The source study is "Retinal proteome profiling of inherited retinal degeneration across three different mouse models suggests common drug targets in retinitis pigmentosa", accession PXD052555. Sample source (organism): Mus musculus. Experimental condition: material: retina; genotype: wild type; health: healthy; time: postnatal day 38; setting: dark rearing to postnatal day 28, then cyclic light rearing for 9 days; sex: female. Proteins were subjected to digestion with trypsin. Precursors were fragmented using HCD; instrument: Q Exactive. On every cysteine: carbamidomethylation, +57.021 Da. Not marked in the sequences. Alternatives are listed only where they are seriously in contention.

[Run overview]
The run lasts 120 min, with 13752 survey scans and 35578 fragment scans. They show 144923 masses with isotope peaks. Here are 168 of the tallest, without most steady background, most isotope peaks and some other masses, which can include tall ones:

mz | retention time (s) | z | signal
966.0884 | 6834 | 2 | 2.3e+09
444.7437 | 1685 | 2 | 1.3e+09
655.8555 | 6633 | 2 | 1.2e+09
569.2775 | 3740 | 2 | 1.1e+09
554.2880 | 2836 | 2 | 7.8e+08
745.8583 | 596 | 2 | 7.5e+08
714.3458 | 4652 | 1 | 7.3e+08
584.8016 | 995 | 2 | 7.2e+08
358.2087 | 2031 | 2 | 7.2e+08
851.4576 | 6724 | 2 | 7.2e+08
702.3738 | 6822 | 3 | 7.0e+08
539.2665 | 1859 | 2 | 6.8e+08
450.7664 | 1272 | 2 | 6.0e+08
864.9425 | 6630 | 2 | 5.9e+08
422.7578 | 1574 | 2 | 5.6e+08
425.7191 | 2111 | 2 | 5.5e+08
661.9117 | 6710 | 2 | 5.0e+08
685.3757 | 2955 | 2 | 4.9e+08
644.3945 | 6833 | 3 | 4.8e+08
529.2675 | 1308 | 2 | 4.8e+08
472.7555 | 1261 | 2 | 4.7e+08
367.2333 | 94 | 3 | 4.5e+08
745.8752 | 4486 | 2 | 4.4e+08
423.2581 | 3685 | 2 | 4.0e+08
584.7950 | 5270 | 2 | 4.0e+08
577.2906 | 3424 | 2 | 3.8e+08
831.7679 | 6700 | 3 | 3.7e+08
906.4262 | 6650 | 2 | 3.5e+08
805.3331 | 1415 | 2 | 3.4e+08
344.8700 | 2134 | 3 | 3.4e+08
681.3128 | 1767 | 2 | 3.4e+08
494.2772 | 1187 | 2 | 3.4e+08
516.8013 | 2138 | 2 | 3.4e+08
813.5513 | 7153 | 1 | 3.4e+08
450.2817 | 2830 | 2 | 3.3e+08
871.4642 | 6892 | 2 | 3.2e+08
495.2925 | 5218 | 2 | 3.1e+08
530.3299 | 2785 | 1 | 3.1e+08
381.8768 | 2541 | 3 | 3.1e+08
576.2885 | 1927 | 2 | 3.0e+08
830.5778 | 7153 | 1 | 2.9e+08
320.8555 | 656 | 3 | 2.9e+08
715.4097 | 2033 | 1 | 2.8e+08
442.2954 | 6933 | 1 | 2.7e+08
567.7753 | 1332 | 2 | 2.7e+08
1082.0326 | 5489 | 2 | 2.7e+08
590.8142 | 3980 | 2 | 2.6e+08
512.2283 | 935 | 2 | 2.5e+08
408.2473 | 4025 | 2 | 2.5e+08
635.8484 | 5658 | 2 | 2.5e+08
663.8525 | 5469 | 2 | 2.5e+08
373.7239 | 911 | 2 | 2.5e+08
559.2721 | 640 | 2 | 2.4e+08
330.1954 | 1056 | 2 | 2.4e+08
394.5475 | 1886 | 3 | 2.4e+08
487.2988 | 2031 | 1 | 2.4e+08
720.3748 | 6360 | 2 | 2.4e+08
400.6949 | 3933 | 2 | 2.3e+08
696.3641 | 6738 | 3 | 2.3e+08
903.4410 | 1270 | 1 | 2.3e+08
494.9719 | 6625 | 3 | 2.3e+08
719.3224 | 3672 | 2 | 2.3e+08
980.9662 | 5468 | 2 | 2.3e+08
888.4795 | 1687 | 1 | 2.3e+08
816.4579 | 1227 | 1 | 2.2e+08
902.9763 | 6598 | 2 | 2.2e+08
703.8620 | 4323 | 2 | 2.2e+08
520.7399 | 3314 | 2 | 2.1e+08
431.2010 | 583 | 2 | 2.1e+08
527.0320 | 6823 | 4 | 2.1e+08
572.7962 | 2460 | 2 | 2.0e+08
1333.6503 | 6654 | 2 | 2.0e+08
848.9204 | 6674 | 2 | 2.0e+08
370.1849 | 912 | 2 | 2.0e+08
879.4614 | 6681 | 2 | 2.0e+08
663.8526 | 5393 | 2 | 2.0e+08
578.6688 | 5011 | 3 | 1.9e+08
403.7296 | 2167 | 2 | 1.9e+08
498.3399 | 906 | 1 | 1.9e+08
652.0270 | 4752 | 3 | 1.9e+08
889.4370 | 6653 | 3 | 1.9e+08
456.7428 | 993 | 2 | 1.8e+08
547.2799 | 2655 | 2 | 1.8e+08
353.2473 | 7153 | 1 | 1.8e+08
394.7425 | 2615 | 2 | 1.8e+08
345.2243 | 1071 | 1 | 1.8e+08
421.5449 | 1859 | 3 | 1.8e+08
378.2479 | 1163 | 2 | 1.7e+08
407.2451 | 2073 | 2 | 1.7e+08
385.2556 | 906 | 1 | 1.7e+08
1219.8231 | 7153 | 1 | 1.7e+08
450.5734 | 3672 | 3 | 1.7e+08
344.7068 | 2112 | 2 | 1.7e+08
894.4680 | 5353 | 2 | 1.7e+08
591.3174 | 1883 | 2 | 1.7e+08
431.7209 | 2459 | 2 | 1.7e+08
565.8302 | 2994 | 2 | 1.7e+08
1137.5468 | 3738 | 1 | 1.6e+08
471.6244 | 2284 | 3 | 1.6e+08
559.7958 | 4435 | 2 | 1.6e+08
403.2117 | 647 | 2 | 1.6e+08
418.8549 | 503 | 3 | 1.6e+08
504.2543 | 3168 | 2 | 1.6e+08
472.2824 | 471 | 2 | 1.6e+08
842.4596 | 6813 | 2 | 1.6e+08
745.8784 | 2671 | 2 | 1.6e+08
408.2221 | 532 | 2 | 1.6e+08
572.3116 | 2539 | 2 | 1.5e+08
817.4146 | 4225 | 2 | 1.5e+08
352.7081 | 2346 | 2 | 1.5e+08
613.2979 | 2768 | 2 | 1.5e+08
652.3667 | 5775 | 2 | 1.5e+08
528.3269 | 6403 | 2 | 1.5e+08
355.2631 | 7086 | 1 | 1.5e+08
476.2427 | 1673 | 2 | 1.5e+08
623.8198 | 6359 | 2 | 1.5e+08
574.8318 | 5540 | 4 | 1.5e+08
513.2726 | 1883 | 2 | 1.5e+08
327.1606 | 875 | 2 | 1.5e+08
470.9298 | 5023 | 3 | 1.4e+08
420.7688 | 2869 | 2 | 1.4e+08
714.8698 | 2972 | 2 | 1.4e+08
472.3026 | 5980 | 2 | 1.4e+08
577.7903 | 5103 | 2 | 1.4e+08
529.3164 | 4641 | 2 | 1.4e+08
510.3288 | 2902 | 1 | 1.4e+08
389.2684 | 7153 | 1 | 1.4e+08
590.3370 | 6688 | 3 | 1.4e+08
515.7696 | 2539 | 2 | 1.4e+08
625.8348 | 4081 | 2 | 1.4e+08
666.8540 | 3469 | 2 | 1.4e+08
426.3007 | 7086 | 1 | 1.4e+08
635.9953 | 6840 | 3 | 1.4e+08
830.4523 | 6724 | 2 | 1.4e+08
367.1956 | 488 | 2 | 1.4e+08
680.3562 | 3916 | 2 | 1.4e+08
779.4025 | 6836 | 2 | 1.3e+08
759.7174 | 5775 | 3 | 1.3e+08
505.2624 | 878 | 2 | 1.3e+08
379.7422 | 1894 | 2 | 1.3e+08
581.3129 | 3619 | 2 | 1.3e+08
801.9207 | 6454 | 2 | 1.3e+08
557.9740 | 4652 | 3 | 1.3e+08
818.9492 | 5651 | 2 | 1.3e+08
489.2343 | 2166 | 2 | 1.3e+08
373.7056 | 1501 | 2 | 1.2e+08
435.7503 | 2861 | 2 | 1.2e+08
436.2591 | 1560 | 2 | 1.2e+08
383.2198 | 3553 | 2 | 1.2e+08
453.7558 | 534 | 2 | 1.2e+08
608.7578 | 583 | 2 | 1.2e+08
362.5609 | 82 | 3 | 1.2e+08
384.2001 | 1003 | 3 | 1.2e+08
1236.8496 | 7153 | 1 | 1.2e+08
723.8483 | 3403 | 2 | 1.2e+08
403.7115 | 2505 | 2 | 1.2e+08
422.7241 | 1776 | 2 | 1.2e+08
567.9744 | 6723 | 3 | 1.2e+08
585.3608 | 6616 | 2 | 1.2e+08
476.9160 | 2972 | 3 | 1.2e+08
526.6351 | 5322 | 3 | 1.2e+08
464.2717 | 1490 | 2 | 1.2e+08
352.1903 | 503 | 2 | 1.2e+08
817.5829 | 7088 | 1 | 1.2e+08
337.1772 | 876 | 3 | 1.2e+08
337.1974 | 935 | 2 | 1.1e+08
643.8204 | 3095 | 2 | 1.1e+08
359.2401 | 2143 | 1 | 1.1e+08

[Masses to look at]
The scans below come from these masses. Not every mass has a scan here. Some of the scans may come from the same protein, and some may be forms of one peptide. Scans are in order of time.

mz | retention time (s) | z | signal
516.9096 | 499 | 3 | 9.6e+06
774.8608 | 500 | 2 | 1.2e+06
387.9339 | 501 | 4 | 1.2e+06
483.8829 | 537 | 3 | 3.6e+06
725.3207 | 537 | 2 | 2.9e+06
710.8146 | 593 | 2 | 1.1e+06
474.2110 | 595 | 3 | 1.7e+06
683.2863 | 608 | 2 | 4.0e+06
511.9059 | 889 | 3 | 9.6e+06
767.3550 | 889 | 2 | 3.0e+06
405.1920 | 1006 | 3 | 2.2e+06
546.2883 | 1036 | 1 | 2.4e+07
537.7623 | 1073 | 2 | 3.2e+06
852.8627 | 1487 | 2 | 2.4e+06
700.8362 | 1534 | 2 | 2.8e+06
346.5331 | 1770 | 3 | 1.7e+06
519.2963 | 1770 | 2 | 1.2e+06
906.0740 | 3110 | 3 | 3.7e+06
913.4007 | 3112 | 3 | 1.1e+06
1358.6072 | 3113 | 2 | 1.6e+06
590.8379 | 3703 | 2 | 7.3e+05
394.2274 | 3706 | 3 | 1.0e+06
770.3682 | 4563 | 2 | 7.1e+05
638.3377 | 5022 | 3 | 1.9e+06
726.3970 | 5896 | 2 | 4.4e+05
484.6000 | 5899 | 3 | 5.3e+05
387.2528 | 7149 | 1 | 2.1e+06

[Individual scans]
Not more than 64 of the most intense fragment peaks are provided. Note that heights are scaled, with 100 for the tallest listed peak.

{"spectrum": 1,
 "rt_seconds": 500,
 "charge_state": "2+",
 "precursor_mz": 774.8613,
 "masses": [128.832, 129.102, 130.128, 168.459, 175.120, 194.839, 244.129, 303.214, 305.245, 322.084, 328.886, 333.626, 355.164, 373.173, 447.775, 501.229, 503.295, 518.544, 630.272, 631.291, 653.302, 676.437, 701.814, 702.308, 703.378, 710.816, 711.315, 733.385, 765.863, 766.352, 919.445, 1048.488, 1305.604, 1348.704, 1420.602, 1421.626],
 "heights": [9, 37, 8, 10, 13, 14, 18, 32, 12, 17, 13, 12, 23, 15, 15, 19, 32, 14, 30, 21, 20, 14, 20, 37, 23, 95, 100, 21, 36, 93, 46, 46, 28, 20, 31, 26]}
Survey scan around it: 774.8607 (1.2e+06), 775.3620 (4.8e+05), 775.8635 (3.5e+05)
Peptide call: KDEQEGETEAERK, probability 0.99
Fragment annotation: y2 303.21 | y4 503.30 | y6 733.39 | y8 919.45 | y9 1048.49 | y11 1305.60 | y11++ 653.30 | y12 1420.60 | y12++ 710.82 | b2 244.13 | b3 373.17 | b4 501.23 | b5 630.27 | b12++ 701.81 | y1-H2O 129.10 | y12-NH3++ 702.31 | b3-H2O 355.16 | p-H2O++ 765.86 | p-NH3++ 766.35 | y12++ iso1 711.32

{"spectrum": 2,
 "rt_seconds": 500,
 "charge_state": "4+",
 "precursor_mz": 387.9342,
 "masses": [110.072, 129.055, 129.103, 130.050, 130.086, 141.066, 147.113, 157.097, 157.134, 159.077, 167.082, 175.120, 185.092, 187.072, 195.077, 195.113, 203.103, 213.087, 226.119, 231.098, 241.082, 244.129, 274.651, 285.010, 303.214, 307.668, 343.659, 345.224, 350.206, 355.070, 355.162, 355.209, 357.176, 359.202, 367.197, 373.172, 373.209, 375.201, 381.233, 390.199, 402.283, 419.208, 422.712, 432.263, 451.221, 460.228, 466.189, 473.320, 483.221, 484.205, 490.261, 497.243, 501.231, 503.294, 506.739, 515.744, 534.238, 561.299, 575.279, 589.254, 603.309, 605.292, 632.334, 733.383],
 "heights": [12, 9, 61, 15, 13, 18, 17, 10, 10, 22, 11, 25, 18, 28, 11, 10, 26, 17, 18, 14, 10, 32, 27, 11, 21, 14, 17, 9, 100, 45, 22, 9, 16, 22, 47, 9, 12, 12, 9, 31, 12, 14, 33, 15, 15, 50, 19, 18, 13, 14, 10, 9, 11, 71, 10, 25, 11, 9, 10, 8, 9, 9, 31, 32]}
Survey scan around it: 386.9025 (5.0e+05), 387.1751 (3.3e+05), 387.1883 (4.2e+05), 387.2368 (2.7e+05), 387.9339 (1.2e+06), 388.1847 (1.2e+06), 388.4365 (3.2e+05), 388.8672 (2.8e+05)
The same neutral mass as scan 1, at another charge and at about the same time. Shared peaks include that scan's b2, b3, b4, y2, y4 and y6.
Peptide call: KDEQEGETEAERK, probability 0.99
Fragment annotation: y1 147.11 | y2 303.21 | y4 503.29 | y5 632.33 | y6 733.38 | y6++ 367.20 | y8++ 460.23 | b2 244.13 | b3 373.17 | b4 501.23 | y1-H2O 129.10 | y1-NH3 130.09 | y5-H2O++ 307.67 | y7-H2O++ 422.71 | y8-H2O++ 451.22 | y9-H2O++ 515.74 | b2-H2O 226.12 | b3-H2O 355.16 | b4-H2O 483.22 | b4-NH3 484.21

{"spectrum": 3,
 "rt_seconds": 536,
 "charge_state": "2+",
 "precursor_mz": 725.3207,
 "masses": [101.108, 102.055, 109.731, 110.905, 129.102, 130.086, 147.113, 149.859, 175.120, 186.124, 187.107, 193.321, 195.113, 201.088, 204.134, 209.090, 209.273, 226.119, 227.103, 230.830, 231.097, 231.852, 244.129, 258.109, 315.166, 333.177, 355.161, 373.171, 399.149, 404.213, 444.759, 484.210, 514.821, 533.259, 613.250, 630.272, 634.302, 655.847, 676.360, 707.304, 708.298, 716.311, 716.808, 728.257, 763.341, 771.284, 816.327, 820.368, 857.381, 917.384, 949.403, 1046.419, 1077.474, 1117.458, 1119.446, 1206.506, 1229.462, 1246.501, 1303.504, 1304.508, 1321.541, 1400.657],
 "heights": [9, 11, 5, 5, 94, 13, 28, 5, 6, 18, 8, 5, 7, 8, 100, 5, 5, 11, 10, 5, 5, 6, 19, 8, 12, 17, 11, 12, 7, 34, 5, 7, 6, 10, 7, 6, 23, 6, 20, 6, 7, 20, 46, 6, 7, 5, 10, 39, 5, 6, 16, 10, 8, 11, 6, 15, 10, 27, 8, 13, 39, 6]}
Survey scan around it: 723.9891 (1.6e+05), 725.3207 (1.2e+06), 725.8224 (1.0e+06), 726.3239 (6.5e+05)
Peptide call: KDEQEGETEAEGK, probability 0.99
Fragment annotation: y1 147.11 | y2 204.13 | y3 333.18 | y4 404.21 | y5 533.26 | y6 634.30 | y7 763.34 | y8 820.37 | y9 949.40 | y10 1077.47 | y11 1206.51 | y12 1321.54 | b2 244.13 | b3 373.17 | b5 630.27 | b7 816.33 | b8 917.38 | b9 1046.42 | b10 1117.46 | b11 1246.50 | b12 1303.50 | y1-H2O 129.10 | y1-NH3 130.09 | y2-H2O 186.12 | y2-NH3 187.11 | y3-H2O 315.17 | y12-NH3 1304.51 | b2-H2O 226.12 | b2-NH3 227.10 | b3-H2O 355.16 | b4-NH3 484.21 | b5-NH3 613.25 | b11-NH3 1229.46 | a1 101.11 | p-H2O++ 716.31 | p-NH3++ 716.81 | internal-EA 201.09 | internal-ET 231.10 | internal-EQ 258.11 | imm. E 102.06

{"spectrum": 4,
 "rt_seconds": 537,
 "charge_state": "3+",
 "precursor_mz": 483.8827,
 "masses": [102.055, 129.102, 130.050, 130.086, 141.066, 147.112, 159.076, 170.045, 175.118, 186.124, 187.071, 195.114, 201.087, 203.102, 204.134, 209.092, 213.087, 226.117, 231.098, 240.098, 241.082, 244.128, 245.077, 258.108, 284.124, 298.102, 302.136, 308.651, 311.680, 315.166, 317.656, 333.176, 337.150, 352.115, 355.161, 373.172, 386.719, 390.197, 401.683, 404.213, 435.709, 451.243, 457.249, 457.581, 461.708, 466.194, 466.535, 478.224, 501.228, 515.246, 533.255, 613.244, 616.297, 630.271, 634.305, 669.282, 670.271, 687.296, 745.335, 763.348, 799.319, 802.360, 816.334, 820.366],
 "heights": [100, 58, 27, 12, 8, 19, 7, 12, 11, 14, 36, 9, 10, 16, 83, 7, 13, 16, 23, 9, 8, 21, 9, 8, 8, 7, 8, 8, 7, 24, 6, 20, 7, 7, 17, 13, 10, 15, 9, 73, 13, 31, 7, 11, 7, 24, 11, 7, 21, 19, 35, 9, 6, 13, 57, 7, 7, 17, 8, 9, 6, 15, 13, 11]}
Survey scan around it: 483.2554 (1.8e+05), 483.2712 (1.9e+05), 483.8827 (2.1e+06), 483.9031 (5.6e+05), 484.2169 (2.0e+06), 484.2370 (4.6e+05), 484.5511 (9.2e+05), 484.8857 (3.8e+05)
Same neutral mass as scan 3, at another charge and at about the same time. Shared peaks include scan 3's y1, y2, y3, y4, y5, y6, y7 and y8.
Peptide call: KDEQEGETEAEGK, probability 0.99
Fragment annotation: y1 147.11 | y2 204.13 | y3 333.18 | y4 404.21 | y5 533.26 | y6 634.31 | y6++ 317.66 | y7 763.35 | y8 820.37 | b2 244.13 | b3 373.17 | b4 501.23 | b5 630.27 | b6 687.30 | b7 816.33 | y1-H2O 129.10 | y1-NH3 130.09 | y2-H2O 186.12 | y3-H2O 315.17 | y5-H2O 515.25 | y6-H2O 616.30 | y6-H2O++ 308.65 | y7-H2O 745.34 | y8-H2O 802.36 | y8-H2O++ 401.68 | b2-H2O 226.12 | b3-H2O 355.16 | b5-NH3 613.24 | b6-H2O 669.28 | b6-NH3 670.27 | internal-EG-CO 159.08 | internal-EG 187.07 | internal-EA 201.09 | internal-ET-CO 203.10 | internal-ET-H2O 213.09 | internal-ET 231.10 | internal-EQ-H2O 240.10 | internal-DE 245.08 | internal-EQ 258.11 | internal-TEA-H2O 284.12 | internal-TEA 302.14 | imm. E 102.06

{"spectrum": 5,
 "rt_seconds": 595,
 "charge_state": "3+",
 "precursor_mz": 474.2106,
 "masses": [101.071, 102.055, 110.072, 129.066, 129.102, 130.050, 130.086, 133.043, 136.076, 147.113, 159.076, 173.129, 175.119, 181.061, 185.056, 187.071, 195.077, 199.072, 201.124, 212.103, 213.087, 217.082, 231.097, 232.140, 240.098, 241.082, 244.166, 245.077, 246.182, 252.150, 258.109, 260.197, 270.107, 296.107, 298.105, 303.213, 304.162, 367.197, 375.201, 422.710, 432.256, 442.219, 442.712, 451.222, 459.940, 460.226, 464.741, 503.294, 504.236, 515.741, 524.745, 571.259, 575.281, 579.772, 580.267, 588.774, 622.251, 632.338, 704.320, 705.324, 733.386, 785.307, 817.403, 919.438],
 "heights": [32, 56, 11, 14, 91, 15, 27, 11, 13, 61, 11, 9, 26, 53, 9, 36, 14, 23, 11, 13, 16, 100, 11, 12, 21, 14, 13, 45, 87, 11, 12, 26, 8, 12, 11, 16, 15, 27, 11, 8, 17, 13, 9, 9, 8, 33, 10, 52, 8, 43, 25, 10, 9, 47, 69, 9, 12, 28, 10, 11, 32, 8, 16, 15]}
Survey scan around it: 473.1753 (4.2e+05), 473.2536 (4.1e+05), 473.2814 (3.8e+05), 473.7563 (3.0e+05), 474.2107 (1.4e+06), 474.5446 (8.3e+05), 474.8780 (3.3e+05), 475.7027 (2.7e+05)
Against scan 2, the neutral mass is about 128.10 Da lighter. Shared peaks include scan 2's y1, y2, y4, y5, y6, y6++ and y8++. Shifted by that mass: that scan's b3 to 245.08 (b2 here).
Peptide call: DEQEGETEAERK, probability 0.99
Fragment annotation: y1 147.11 | y2 303.21 | y3 432.26 | y4 503.29 | y4++ 252.15 | y5 632.34 | y6 733.39 | y6++ 367.20 | y8 919.44 | y8++ 460.23 | y9++ 524.75 | y10++ 588.77 | b2 245.08 | y1-H2O 129.10 | y1-NH3 130.09 | y7-H2O++ 422.71 | y8-H2O++ 451.22 | y9-H2O++ 515.74 | y10-H2O++ 579.77 | y10-NH3++ 580.27 | a2 217.08 | internal-EG-CO 159.08 | internal-EG 187.07 | internal-ET-H2O 213.09 | internal-ET 231.10 | internal-EQ-H2O 240.10 | internal-EQ 258.11 | imm. Q 101.07 | imm. E 102.06

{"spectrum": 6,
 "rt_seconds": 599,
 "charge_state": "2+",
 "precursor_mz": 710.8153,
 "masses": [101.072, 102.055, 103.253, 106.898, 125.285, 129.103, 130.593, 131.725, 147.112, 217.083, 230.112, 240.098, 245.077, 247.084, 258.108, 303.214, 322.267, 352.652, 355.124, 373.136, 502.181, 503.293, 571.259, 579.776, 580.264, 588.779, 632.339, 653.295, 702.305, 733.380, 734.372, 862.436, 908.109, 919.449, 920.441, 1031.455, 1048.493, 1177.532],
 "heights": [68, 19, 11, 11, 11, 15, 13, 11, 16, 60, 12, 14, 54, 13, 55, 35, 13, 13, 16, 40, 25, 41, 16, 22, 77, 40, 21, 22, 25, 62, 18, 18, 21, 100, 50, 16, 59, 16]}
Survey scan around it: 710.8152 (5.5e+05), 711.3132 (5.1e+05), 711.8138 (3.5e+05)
Same neutral mass as scan 5, in a different charge state and at about the same time. Recurring here: scan 5's b2, y1, y2, y4, y5, y6, y8 and y10++.
Peptide call: DEQEGETEAERK, probability 0.99
Fragment annotation: y1 147.11 | y2 303.21 | y4 503.29 | y5 632.34 | y6 733.38 | y7 862.44 | y8 919.45 | y9 1048.49 | y10++ 588.78 | y11++ 653.30 | b2 245.08 | b3 373.14 | b4 502.18 | y1-H2O 129.10 | y9-NH3 1031.46 | y10-H2O++ 579.78 | y10-NH3++ 580.26 | b3-H2O 355.12 | a2 217.08 | p-NH3++ 702.31 | internal-EQ-CO 230.11 | internal-EQ-H2O 240.10 | internal-EQ 258.11 | imm. Q 101.07 | imm. E 102.06

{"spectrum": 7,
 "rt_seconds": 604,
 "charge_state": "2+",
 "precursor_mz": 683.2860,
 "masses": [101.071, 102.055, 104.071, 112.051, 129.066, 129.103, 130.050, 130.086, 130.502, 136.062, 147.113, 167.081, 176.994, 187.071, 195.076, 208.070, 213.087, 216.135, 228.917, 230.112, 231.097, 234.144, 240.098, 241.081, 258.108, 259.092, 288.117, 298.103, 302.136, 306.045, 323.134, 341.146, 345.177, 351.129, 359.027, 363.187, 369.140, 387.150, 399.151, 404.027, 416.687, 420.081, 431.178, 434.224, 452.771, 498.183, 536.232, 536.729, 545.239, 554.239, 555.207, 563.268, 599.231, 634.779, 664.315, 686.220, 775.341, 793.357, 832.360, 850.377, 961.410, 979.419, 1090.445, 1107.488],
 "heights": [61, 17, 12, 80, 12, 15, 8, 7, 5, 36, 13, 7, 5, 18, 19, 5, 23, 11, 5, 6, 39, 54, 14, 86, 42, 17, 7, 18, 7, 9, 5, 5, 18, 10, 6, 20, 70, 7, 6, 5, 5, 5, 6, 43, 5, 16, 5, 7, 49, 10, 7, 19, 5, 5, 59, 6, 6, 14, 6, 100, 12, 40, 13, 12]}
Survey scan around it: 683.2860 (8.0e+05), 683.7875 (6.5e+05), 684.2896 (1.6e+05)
Peptide call: EEQEGETEAESK, probability 0.99
Fragment annotation: y1 147.11 | y2 234.14 | y3 363.19 | y4 434.22 | y5 563.27 | y6 664.32 | y7 793.36 | y8 850.38 | y9 979.42 | y10 1107.49 | y10++ 554.24 | b2 259.09 | b3 387.15 | y1-H2O 129.10 | y1-NH3 130.09 | y2-H2O 216.14 | y3-H2O 345.18 | y7-H2O 775.34 | y8-H2O 832.36 | y8-H2O++ 416.69 | y9-H2O 961.41 | y10-NH3 1090.45 | y10-H2O++ 545.24 | b2-H2O 241.08 | b3-H2O 369.14 | b4-H2O 498.18 | b5-H2O 555.21 | a1 102.06 | a2 231.10 | internal-EG 187.07 | internal-EQ-CO 230.11 | internal-EQ-H2O 240.10 | internal-EQ 258.11 | internal-GET 288.12 | internal-TEA 302.14 | internal-ETEA 431.18 | imm. Q 101.07

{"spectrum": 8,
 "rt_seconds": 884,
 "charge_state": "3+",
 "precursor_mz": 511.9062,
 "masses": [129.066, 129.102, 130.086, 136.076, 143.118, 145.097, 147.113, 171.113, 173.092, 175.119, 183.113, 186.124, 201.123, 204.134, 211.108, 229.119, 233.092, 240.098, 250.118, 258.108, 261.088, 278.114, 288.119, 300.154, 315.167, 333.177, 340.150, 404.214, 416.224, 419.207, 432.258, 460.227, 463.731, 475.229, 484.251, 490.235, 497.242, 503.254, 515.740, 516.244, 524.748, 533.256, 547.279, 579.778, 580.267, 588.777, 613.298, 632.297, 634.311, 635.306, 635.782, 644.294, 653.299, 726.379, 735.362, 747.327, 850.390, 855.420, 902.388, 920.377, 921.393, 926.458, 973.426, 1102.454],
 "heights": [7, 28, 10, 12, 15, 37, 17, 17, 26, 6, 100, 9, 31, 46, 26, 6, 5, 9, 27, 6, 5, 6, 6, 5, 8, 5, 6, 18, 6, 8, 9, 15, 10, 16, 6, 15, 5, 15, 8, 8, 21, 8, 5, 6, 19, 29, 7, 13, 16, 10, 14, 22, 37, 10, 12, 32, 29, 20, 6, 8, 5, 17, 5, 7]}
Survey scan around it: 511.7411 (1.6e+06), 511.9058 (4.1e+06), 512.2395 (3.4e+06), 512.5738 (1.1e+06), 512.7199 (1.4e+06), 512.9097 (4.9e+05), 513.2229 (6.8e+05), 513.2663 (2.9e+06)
Peptide call: EVEQERETEAEGK, probability 0.99
Fragment annotation: y1 147.11 | y2 204.13 | y3 333.18 | y4 404.21 | y5 533.26 | y8++ 460.23 | y9++ 524.75 | y10++ 588.78 | y11++ 653.30 | b2 229.12 | y1-H2O 129.10 | y1-NH3 130.09 | y2-H2O 186.12 | y3-H2O 315.17 | y9-H2O++ 515.74 | y10-H2O++ 579.78 | y10-NH3++ 580.27 | y11-H2O++ 644.29 | b2-H2O 211.11 | b3-H2O 340.15 | a2 201.12 | internal-AEG-H2O 240.10 | internal-AEG 258.11 | internal-ERET 516.24
Likely co-fragmented peptide: NYDESGSPR [z=2] - y1 175.12 | b2 278.11 | y4 416.22 | y5 503.25 | y6 632.30 | y7 747.33

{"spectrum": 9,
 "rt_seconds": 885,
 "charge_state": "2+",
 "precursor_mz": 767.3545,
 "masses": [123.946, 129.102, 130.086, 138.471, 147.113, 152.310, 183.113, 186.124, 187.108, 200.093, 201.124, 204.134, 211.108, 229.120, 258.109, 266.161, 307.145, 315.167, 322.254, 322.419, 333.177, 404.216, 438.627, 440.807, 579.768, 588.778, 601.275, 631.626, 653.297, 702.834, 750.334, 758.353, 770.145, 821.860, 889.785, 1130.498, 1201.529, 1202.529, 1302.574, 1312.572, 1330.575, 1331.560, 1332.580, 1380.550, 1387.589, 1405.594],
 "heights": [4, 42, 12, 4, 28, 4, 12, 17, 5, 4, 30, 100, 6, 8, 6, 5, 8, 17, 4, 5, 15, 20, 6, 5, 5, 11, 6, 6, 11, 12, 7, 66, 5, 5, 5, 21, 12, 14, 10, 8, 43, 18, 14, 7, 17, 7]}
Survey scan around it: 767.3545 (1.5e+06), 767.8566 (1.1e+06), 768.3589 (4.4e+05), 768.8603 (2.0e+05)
Same neutral mass as scan 8, in a different charge state and at about the same time. Shared peaks include that scan's b2, y1, y2, y3, y4, y10++ and y11++.
Peptide call: EVEQERETEAEGK, probability 0.99
Fragment annotation: y1 147.11 | y2 204.13 | y3 333.18 | y4 404.22 | y10++ 588.78 | y11++ 653.30 | y12++ 702.83 | b2 229.12 | b9 1130.50 | b10 1201.53 | b10++ 601.28 | b11 1330.58 | b12 1387.59 | y1-H2O 129.10 | y1-NH3 130.09 | y2-H2O 186.12 | y2-NH3 187.11 | y3-H2O 315.17 | y10-H2O++ 579.77 | b2-H2O 211.11 | b11-H2O 1312.57 | a2 201.12 | a11 1302.57 | p-H2O++ 758.35 | internal-EQ 258.11 | b10 iso1 1202.53

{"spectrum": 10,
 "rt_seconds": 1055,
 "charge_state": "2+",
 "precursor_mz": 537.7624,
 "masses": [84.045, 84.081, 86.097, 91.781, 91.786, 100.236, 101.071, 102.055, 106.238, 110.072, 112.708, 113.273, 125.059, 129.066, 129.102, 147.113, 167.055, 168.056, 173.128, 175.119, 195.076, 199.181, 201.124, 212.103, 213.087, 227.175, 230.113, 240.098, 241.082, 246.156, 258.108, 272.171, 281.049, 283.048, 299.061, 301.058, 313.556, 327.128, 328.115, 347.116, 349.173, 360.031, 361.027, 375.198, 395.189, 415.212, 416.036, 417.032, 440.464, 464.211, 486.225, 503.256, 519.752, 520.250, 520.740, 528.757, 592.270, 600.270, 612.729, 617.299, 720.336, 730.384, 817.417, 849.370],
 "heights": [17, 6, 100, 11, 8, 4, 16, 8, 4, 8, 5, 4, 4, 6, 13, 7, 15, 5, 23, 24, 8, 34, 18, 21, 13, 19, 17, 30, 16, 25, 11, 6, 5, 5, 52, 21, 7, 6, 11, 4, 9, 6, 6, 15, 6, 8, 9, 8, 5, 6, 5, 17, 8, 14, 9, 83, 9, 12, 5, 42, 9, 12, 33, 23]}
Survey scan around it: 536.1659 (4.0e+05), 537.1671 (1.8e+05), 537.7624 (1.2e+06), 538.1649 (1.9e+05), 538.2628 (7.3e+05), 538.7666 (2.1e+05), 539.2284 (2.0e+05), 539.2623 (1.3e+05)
Peptide call: QESLNQEAR, probability 0.99
Fragment annotation: y1 175.12 | y2 246.16 | y3 375.20 | y4 503.26 | y5 617.30 | y6 730.38 | y7 817.42 | b2 258.11 | y4-NH3 486.23 | y5-NH3 600.27 | b2-H2O 240.10 | b2-NH3 241.08 | b3-H2O 327.13 | b3-NH3 328.12 | a1 101.07 | a2 230.11 | p-H2O++ 528.76 | internal-SL-CO 173.13 | internal-SL 201.12 | imm. E-H2O 84.05 | imm. L/I 86.10 | imm. E 102.06

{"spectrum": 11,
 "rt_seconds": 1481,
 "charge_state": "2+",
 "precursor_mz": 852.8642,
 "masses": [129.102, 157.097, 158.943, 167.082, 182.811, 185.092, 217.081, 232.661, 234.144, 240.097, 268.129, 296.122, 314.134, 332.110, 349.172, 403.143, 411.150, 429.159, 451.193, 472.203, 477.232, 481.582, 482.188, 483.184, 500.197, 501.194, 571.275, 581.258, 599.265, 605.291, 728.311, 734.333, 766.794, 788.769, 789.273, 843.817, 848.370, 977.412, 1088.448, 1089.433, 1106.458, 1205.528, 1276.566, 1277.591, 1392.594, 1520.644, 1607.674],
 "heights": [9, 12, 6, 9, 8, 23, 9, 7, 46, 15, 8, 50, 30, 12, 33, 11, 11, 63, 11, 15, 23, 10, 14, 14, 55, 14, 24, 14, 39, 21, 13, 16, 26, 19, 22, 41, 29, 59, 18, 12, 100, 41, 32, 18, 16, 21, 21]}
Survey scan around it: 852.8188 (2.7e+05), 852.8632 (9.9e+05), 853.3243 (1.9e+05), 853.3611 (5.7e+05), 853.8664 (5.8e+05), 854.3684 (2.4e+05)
Peptide call: PSEDAVEENEQQDSK, probability 0.99
Fragment annotation: y2 234.14 | y3 349.17 | y4 477.23 | y5 605.29 | y6 734.33 | y7 848.37 | y8 977.41 | y9 1106.46 | y10 1205.53 | y11 1276.57 | y13 1520.64 | y14 1607.67 | b2 185.09 | b3 314.13 | b4 429.16 | b5 500.20 | b6 599.27 | b7 728.31 | y1-H2O 129.10 | y9-H2O 1088.45 | y9-NH3 1089.43 | b2-H2O 167.08 | b3-H2O 296.12 | b4-H2O 411.15 | b5-H2O 482.19 | b6-H2O 581.26 | a2 157.10 | a5 472.20 | a6 571.28 | internal-SE 217.08 | internal-SED 332.11 | internal-SEDA 403.14 | internal-ENEQ 501.19

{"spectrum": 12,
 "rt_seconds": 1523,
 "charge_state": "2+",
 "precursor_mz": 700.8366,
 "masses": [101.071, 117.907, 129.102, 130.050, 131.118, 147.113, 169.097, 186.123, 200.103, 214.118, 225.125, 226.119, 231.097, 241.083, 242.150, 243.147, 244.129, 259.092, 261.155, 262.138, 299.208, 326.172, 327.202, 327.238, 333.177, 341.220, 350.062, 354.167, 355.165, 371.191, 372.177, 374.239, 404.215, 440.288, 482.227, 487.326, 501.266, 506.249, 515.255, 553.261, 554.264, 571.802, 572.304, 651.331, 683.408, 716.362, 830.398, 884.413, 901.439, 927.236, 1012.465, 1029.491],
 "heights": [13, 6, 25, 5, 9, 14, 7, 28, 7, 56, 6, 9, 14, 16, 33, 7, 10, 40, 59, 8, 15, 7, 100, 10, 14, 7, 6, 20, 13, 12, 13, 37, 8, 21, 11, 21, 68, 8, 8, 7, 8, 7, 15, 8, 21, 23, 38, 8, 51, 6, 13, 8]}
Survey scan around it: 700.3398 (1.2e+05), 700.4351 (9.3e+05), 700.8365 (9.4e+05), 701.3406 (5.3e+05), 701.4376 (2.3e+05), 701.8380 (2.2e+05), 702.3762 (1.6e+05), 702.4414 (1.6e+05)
Peptide call: EELQANGSAPAADK, probability 0.99
Fragment annotation: y1 147.11 | y2 262.14 | y3 333.18 | y4 404.22 | y5 501.27 | y6 572.30 | y8 716.36 | y9 830.40 | y10 901.44 | y11 1029.49 | y11++ 515.26 | y12++ 571.80 | b2 259.09 | b3 372.18 | y1-H2O 129.10 | y2-H2O 244.13 | y10-NH3 884.41 | y11-NH3 1012.47 | y11-H2O++ 506.25 | b2-H2O 241.08 | b3-H2O 354.17 | b4-H2O 482.23 | b5-H2O 553.26 | a2 231.10 | internal-AP 169.10 | internal-QA 200.10 | internal-LQ 242.15 | internal-ELQ 371.19 | imm. Q 101.07

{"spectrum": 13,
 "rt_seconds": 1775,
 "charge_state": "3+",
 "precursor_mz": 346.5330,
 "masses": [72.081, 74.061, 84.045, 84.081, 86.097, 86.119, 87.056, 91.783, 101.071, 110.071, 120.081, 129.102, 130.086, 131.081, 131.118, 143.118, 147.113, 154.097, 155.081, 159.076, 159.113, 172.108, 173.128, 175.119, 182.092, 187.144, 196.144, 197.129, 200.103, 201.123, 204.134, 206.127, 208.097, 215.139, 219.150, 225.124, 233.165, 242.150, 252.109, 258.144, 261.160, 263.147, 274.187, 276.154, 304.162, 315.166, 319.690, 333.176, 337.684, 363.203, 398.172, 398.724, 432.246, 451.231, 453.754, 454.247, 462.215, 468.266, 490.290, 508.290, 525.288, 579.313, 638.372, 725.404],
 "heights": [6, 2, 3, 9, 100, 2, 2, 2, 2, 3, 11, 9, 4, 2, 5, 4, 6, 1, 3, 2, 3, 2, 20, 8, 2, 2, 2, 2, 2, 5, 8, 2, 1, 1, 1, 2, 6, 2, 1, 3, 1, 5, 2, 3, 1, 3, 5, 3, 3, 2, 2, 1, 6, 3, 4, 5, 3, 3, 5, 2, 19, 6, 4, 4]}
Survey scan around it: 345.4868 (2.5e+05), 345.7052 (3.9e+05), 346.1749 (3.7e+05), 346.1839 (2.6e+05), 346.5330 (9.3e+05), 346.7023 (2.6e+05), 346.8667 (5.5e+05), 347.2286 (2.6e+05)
Peptide call: IQASLGGHVR, probability 0.99
Fragment annotation: y1 175.12 | y2 274.19 | y3++ 206.13 | y4 468.27 | y5 525.29 | y5++ 263.15 | y6 638.37 | y6++ 319.69 | y7 725.40 | y7++ 363.20 | y8++ 398.72 | b2 242.15 | b2-NH3 225.12 | internal-AS-CO 131.08 | internal-AS 159.08 | internal-QA-CO 172.11 | internal-SL-CO 173.13 | internal-QA 200.10 | internal-SL 201.12 | internal-GGH 252.11 | internal-SLG 258.14 | internal-SLGG 315.17 | imm. V 72.08 | imm. Q-NH3 84.05 | imm. L/I 86.10 | imm. Q 101.07 | imm. H 110.07

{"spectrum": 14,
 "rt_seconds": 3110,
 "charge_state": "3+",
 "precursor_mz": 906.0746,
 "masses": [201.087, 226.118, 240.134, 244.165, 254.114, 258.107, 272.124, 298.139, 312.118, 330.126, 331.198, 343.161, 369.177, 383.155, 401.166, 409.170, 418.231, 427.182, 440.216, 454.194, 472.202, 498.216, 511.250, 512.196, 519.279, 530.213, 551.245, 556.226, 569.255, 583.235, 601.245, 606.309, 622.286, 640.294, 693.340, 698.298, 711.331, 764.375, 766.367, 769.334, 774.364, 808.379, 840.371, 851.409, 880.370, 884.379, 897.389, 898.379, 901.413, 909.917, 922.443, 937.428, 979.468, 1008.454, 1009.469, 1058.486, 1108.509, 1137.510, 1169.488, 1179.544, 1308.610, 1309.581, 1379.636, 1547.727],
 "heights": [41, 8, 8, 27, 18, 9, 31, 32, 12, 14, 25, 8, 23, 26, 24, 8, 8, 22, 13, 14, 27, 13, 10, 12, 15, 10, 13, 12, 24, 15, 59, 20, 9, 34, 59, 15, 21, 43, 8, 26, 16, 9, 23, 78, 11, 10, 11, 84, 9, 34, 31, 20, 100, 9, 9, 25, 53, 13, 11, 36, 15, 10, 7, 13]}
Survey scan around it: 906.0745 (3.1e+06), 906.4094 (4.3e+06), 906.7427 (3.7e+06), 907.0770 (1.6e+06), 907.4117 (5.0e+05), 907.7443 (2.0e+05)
Peptide call: EAAEAEPAEPSSPAAEAEGASASSTSSPK, probability 0.99
Fragment annotation: y2 244.17 | y3 331.20 | y4 418.23 | y5 519.28 | y6 606.31 | y7 693.34 | y8 764.38 | y9 851.41 | y10 922.44 | y11 979.47 | y12 1108.51 | y13 1179.54 | y15 1379.64 | y17 1547.73 | y17++ 774.36 | y20++ 909.92 | y23++ 1058.49 | b2 201.09 | b3 272.12 | b4 401.17 | b5 472.20 | b6 601.25 | b7 698.30 | b8 769.33 | b9 898.38 | b12 1169.49 | y20-NH3++ 901.41 | b3-H2O 254.11 | b4-H2O 383.16 | b5-H2O 454.19 | b6-H2O 583.24 | b9-H2O 880.37 | internal-PAA 240.13 | internal-AEG 258.11 | internal-AEP 298.14 | internal-EAE-H2O 312.12 | internal-EAE 330.13 | internal-AAEA 343.16 | internal-AEPA 369.18 | internal-EAEP 427.18 | internal-PSSPA 440.22 | internal-PSSPAA 511.25 | internal-PAEPSS 569.26

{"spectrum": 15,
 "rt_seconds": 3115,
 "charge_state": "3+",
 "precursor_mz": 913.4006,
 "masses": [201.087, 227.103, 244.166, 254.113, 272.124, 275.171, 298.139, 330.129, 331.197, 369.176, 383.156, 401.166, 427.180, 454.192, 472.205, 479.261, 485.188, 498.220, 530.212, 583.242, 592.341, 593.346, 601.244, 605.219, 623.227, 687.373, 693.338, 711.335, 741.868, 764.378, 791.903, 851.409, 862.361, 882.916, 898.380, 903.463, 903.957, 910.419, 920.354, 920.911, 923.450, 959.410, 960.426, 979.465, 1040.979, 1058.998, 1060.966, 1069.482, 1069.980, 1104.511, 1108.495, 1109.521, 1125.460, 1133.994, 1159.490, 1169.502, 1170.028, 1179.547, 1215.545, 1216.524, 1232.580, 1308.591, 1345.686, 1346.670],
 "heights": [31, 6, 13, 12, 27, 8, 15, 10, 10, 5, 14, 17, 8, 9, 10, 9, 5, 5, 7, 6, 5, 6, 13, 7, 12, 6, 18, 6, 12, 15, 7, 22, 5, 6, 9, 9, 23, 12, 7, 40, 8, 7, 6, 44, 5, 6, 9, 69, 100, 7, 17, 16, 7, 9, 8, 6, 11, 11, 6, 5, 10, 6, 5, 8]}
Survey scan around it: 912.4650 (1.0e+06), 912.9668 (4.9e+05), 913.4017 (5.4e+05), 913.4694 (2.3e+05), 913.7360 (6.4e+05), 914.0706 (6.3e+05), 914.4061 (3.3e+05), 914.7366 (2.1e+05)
Compared with scan 14, the neutral mass is about 21.98 Da heavier. The peaks in common include scan 14's y2, y3, y7, y8, y9, y11, y12 and y13. Shifted by that mass, divided by the ion's charge: that scan's y20++ to 920.91, y23++ to 1069.48.
Peptide call: EAAEAEPAEPSSPAAEAEGASASSTSSPK + a sodium ion in place of a proton (+21.982 Da) (site open), probability 0.90
Fragment annotation: y2 244.17 | y3 331.20 | y7 693.34 | y8 764.38 | y9 851.41 | y11 979.47 | y12 1108.50 | y13 1179.55 | y20++ 920.91 | y23++ 1069.48 | y24++ 1133.99 | b2 201.09 | b3 272.12 | b4 401.17 | b5 472.21 | b6 601.24 | b9 898.38 | b12 1169.50 | y23-NH3++ 1060.97 | b3-H2O 254.11 | b4-H2O 383.16 | b5-H2O 454.19 | b6-H2O 583.24 | internal-EP 227.10 | internal-AEP 298.14 | internal-EAE 330.13 | internal-AEPA 369.18 | internal-EAEP 427.18 | y23++ iso1 1069.98

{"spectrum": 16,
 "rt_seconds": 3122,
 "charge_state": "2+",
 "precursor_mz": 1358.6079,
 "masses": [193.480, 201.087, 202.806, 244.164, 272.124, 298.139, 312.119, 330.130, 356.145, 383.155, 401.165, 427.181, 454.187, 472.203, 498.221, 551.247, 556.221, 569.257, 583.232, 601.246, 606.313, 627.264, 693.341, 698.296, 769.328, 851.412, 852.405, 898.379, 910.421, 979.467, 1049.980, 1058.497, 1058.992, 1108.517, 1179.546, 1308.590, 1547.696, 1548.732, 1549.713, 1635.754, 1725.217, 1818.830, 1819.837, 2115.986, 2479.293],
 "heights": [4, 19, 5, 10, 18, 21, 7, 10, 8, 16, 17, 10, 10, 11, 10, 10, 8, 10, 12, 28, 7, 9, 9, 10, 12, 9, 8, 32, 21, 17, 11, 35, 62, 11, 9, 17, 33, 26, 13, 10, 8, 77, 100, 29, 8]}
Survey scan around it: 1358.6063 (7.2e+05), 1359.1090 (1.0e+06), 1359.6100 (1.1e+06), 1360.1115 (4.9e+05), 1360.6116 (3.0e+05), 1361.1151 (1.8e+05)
The same neutral mass as scan 14, in a different charge state and at about the same time. Recurring here: scan 14's y6, y7, y9, y11, y12, y13, y17 and y23++.
Peptide call: EAAEAEPAEPSSPAAEAEGASASSTSSPK, probability 0.99
Fragment annotation: y2 244.16 | y6 606.31 | y7 693.34 | y9 851.41 | y11 979.47 | y12 1108.52 | y13 1179.55 | y14 1308.59 | y17 1547.70 | y20 1818.83 | y23 2115.99 | y23++ 1058.50 | b2 201.09 | b3 272.12 | b4 401.17 | b5 472.20 | b6 601.25 | b7 698.30 | b8 769.33 | b9 898.38 | y23-NH3++ 1049.98 | b4-H2O 383.16 | b5-H2O 454.19 | b6-H2O 583.23 | internal-AEP 298.14 | internal-EAE-H2O 312.12 | internal-EAE 330.13 | internal-EAEP 427.18 | internal-PAEPSS 569.26 | y23++ iso1 1058.99 | y20 iso1 1819.84

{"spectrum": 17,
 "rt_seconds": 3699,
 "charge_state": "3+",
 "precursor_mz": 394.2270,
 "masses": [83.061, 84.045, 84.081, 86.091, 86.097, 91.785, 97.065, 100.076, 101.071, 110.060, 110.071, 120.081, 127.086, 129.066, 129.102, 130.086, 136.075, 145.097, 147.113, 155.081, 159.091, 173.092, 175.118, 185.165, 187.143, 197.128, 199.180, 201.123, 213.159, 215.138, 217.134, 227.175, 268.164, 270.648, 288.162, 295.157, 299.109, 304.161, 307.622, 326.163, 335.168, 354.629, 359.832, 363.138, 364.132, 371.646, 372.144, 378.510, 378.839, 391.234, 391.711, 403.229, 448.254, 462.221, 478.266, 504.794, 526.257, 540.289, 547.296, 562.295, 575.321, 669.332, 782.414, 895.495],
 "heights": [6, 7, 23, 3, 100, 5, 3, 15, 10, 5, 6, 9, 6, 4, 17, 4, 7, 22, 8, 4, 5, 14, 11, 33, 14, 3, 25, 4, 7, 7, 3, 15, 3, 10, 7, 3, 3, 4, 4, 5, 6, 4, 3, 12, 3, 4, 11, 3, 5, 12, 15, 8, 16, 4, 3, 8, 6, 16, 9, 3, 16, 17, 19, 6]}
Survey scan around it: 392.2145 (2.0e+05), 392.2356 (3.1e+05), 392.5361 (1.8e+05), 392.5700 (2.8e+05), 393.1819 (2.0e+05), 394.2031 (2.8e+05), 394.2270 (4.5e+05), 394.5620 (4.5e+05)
Peptide call: ATLLLEHVER, probability 0.99
Fragment annotation: y1 175.12 | y2 304.16 | y3 403.23 | y4 540.29 | y4++ 270.65 | y5 669.33 | y5++ 335.17 | y6 782.41 | y6++ 391.71 | y7 895.50 | y7++ 448.25 | y8++ 504.79 | b2 173.09 | y5-H2O++ 326.16 | b2-H2O 155.08 | b3-H2O 268.16 | a2 145.10 | internal-TL-CO 187.14 | internal-TL-H2O 197.13 | internal-LL-CO 199.18 | internal-TL 215.14 | internal-LL 227.18 | imm. E-H2O 84.05 | imm. L/I 86.10 | imm. H 110.07

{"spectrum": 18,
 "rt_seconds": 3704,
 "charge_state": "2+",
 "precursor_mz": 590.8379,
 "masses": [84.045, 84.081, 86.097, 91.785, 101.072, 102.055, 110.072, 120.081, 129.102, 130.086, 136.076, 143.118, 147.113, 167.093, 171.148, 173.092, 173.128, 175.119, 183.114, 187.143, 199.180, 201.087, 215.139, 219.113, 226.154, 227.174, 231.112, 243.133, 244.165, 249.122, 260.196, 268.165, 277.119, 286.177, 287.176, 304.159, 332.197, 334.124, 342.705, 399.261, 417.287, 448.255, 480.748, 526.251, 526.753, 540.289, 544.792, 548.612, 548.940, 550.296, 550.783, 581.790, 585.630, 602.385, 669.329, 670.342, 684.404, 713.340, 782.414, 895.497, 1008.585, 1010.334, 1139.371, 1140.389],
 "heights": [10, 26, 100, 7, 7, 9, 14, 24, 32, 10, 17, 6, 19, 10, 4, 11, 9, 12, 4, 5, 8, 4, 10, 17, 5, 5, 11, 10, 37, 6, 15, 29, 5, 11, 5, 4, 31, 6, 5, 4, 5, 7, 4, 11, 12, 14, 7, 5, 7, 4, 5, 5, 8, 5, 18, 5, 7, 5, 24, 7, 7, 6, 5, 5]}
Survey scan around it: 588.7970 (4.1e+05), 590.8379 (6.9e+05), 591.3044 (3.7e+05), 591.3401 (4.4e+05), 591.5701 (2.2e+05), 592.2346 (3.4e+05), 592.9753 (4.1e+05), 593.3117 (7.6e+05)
Same neutral mass as scan 17, in a different charge state and at about the same time. The peaks in common include scan 17's b2, y1, y2, y4, y5, y6, y7 and y7++.
Peptide call: ATLLLEHVER, probability 0.99
Fragment annotation: y1 175.12 | y2 304.16 | y4 540.29 | y5 669.33 | y6 782.41 | y7 895.50 | y7++ 448.26 | y8 1008.59 | b2 173.09 | b3 286.18 | b4 399.26 | b3-H2O 268.17 | imm. E-H2O 84.05 | imm. L/I 86.10 | imm. E 102.06 | imm. H 110.07

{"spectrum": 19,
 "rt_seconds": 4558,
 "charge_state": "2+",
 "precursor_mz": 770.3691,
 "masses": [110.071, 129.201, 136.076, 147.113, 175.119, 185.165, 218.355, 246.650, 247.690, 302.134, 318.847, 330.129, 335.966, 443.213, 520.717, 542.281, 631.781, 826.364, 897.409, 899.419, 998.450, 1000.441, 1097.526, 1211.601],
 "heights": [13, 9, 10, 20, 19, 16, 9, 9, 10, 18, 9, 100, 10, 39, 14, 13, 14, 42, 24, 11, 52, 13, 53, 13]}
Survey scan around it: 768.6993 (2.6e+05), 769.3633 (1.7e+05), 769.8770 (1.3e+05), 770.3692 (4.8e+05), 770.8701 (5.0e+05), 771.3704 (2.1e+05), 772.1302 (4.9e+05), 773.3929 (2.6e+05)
Peptide call: DDVIVTASNFSSER, probability 0.90
Fragment annotation: y1 175.12 | y7 826.36 | y8 897.41 | y9 998.45 | y10 1097.53 | b3 330.13 | b4 443.21 | b5 542.28 | a3 302.13

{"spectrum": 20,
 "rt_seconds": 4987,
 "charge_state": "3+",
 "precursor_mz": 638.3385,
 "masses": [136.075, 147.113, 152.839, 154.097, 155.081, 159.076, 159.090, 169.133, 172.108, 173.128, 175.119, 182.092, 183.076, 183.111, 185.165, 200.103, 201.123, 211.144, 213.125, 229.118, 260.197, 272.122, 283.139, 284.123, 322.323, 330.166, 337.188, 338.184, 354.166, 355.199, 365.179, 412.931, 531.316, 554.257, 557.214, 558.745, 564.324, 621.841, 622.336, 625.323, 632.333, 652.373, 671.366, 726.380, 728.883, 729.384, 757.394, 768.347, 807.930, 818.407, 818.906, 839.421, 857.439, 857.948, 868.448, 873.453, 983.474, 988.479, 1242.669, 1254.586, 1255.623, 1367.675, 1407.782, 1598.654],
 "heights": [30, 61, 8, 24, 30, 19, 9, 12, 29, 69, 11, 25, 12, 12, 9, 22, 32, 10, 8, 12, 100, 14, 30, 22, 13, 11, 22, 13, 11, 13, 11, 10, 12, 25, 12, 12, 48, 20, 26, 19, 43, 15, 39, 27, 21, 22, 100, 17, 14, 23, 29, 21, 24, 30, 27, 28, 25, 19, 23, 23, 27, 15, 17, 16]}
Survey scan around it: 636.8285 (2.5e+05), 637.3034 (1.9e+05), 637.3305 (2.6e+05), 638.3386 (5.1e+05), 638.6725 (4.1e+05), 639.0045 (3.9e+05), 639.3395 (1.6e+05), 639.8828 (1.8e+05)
Peptide call: QATVGDVN(deam)TDRPGLLDLK, probability 0.90
Fragment annotation: y1 147.11 | y2 260.20 | y10++ 564.32 | y11 1242.67 | y11++ 621.84 | y12++ 671.37 | y13++ 728.88 | y14++ 757.39 | b2 200.10 | b2-H2O 182.09 | b2-NH3 183.08 | b3-H2O 283.14 | b3-NH3 284.12 | b6-H2O 554.26 | b8-H2O 768.35 | b16-H2O++ 818.41 | b16-NH3++ 818.91 | a2 172.11 | p-H2O+++ 632.33 | internal-PG 155.08 | internal-TV-CO 173.13 | internal-TV-H2O 183.11 | internal-TV 201.12 | internal-LD 229.12 | internal-VGD 272.12 | y13++ iso1 729.38

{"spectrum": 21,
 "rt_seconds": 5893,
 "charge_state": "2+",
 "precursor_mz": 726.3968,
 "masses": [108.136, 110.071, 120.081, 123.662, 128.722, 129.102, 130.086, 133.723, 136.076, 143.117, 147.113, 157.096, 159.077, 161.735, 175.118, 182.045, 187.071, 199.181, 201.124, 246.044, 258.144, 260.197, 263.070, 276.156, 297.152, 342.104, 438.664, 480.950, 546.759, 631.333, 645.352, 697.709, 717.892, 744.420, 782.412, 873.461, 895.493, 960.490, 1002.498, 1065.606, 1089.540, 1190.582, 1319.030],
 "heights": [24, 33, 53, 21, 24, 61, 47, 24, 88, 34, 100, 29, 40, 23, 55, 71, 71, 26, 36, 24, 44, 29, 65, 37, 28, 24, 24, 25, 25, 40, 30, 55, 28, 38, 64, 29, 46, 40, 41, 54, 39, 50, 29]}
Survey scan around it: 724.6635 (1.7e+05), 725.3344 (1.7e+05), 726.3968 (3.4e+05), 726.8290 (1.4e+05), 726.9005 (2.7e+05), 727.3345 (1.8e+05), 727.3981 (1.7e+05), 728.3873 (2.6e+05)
Peptide call: GELSGLLHQLQEK, probability 0.99
Fragment annotation: y1 147.11 | y2 276.16 | y5 645.35 | y6 782.41 | y7 895.49 | y9 1065.61 | b2 187.07 | y1-H2O 129.10 | y1-NH3 130.09 | y2-H2O 258.14 | a2 159.08 | p-NH3++ 717.89 | imm. H 110.07

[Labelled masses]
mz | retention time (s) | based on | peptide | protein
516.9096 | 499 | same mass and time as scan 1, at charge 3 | KDEQEGETEAERK | Slc24a1
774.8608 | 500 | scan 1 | KDEQEGETEAERK | Slc24a1
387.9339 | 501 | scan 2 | KDEQEGETEAERK | Slc24a1
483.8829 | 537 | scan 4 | KDEQEGETEAEGK | Slc24a1
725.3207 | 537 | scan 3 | KDEQEGETEAEGK | Slc24a1
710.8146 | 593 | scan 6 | DEQEGETEAERK | Slc24a1
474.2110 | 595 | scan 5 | DEQEGETEAERK | Slc24a1
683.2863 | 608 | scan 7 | EEQEGETEAESK | Slc24a1
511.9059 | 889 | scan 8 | EVEQERETEAEGK | Slc24a1
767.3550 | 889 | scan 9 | EVEQERETEAEGK | Slc24a1
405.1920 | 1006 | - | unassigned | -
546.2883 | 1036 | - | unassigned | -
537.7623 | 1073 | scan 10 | QESLNQEAR | Slc24a1
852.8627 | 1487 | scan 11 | PSEDAVEENEQQDSK | Slc24a1
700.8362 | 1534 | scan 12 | EELQANGSAPAADK | Marcks
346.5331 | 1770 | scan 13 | IQASLGGHVR | Acsl6
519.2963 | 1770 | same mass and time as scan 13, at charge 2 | IQASLGGHVR | Acsl6
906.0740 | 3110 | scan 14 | EAAEAEPAEPSSPAAEAEGASASSTSSPK | Marcks
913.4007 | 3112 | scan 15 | EAAEAEPAEPSSPAAEAEGASASSTSSPK and a sodium ion in place of a proton (+21.982 Da), position not fixed by the fragments | Marcks
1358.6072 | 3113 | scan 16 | EAAEAEPAEPSSPAAEAEGASASSTSSPK | Marcks
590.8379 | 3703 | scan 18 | ATLLLEHVER | Acsl6
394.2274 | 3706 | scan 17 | ATLLLEHVER | Acsl6
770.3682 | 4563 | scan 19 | DDVIVTASNFSSER | Gtpbp1
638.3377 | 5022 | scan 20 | QATVGDVN(deam)TDRPGLLDLK | Dbi
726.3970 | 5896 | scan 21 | GELSGLLHQLQEK | Ktn1
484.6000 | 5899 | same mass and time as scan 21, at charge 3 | GELSGLLHQLQEK | Ktn1
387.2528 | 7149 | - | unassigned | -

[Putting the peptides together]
- Scans 1, 2, 3, 4, 5, 6, 7, 8, 9, 10 and 11: 7 peptides of Sodium/potassium/calcium exchanger 1 (Slc24a1, Q91WD8). These scans cover residues 598-612, 659-667, 737-749, 787-799 and 825-849 of its 1130 residues.
- Scans 12, 14, 15 and 16: 2 peptides of Myristoylated alanine-rich C-kinase substrate (Marcks, P26645). These scans cover residues 56-69 and 102-130 of its 309 residues.
- Scans 13, 17 and 18: 2 peptides of Long-chain-fatty-acid--CoA ligase 6 (Acsl6, Q91WC3). These scans cover residues 206-215 and 420-429 of its 697 residues.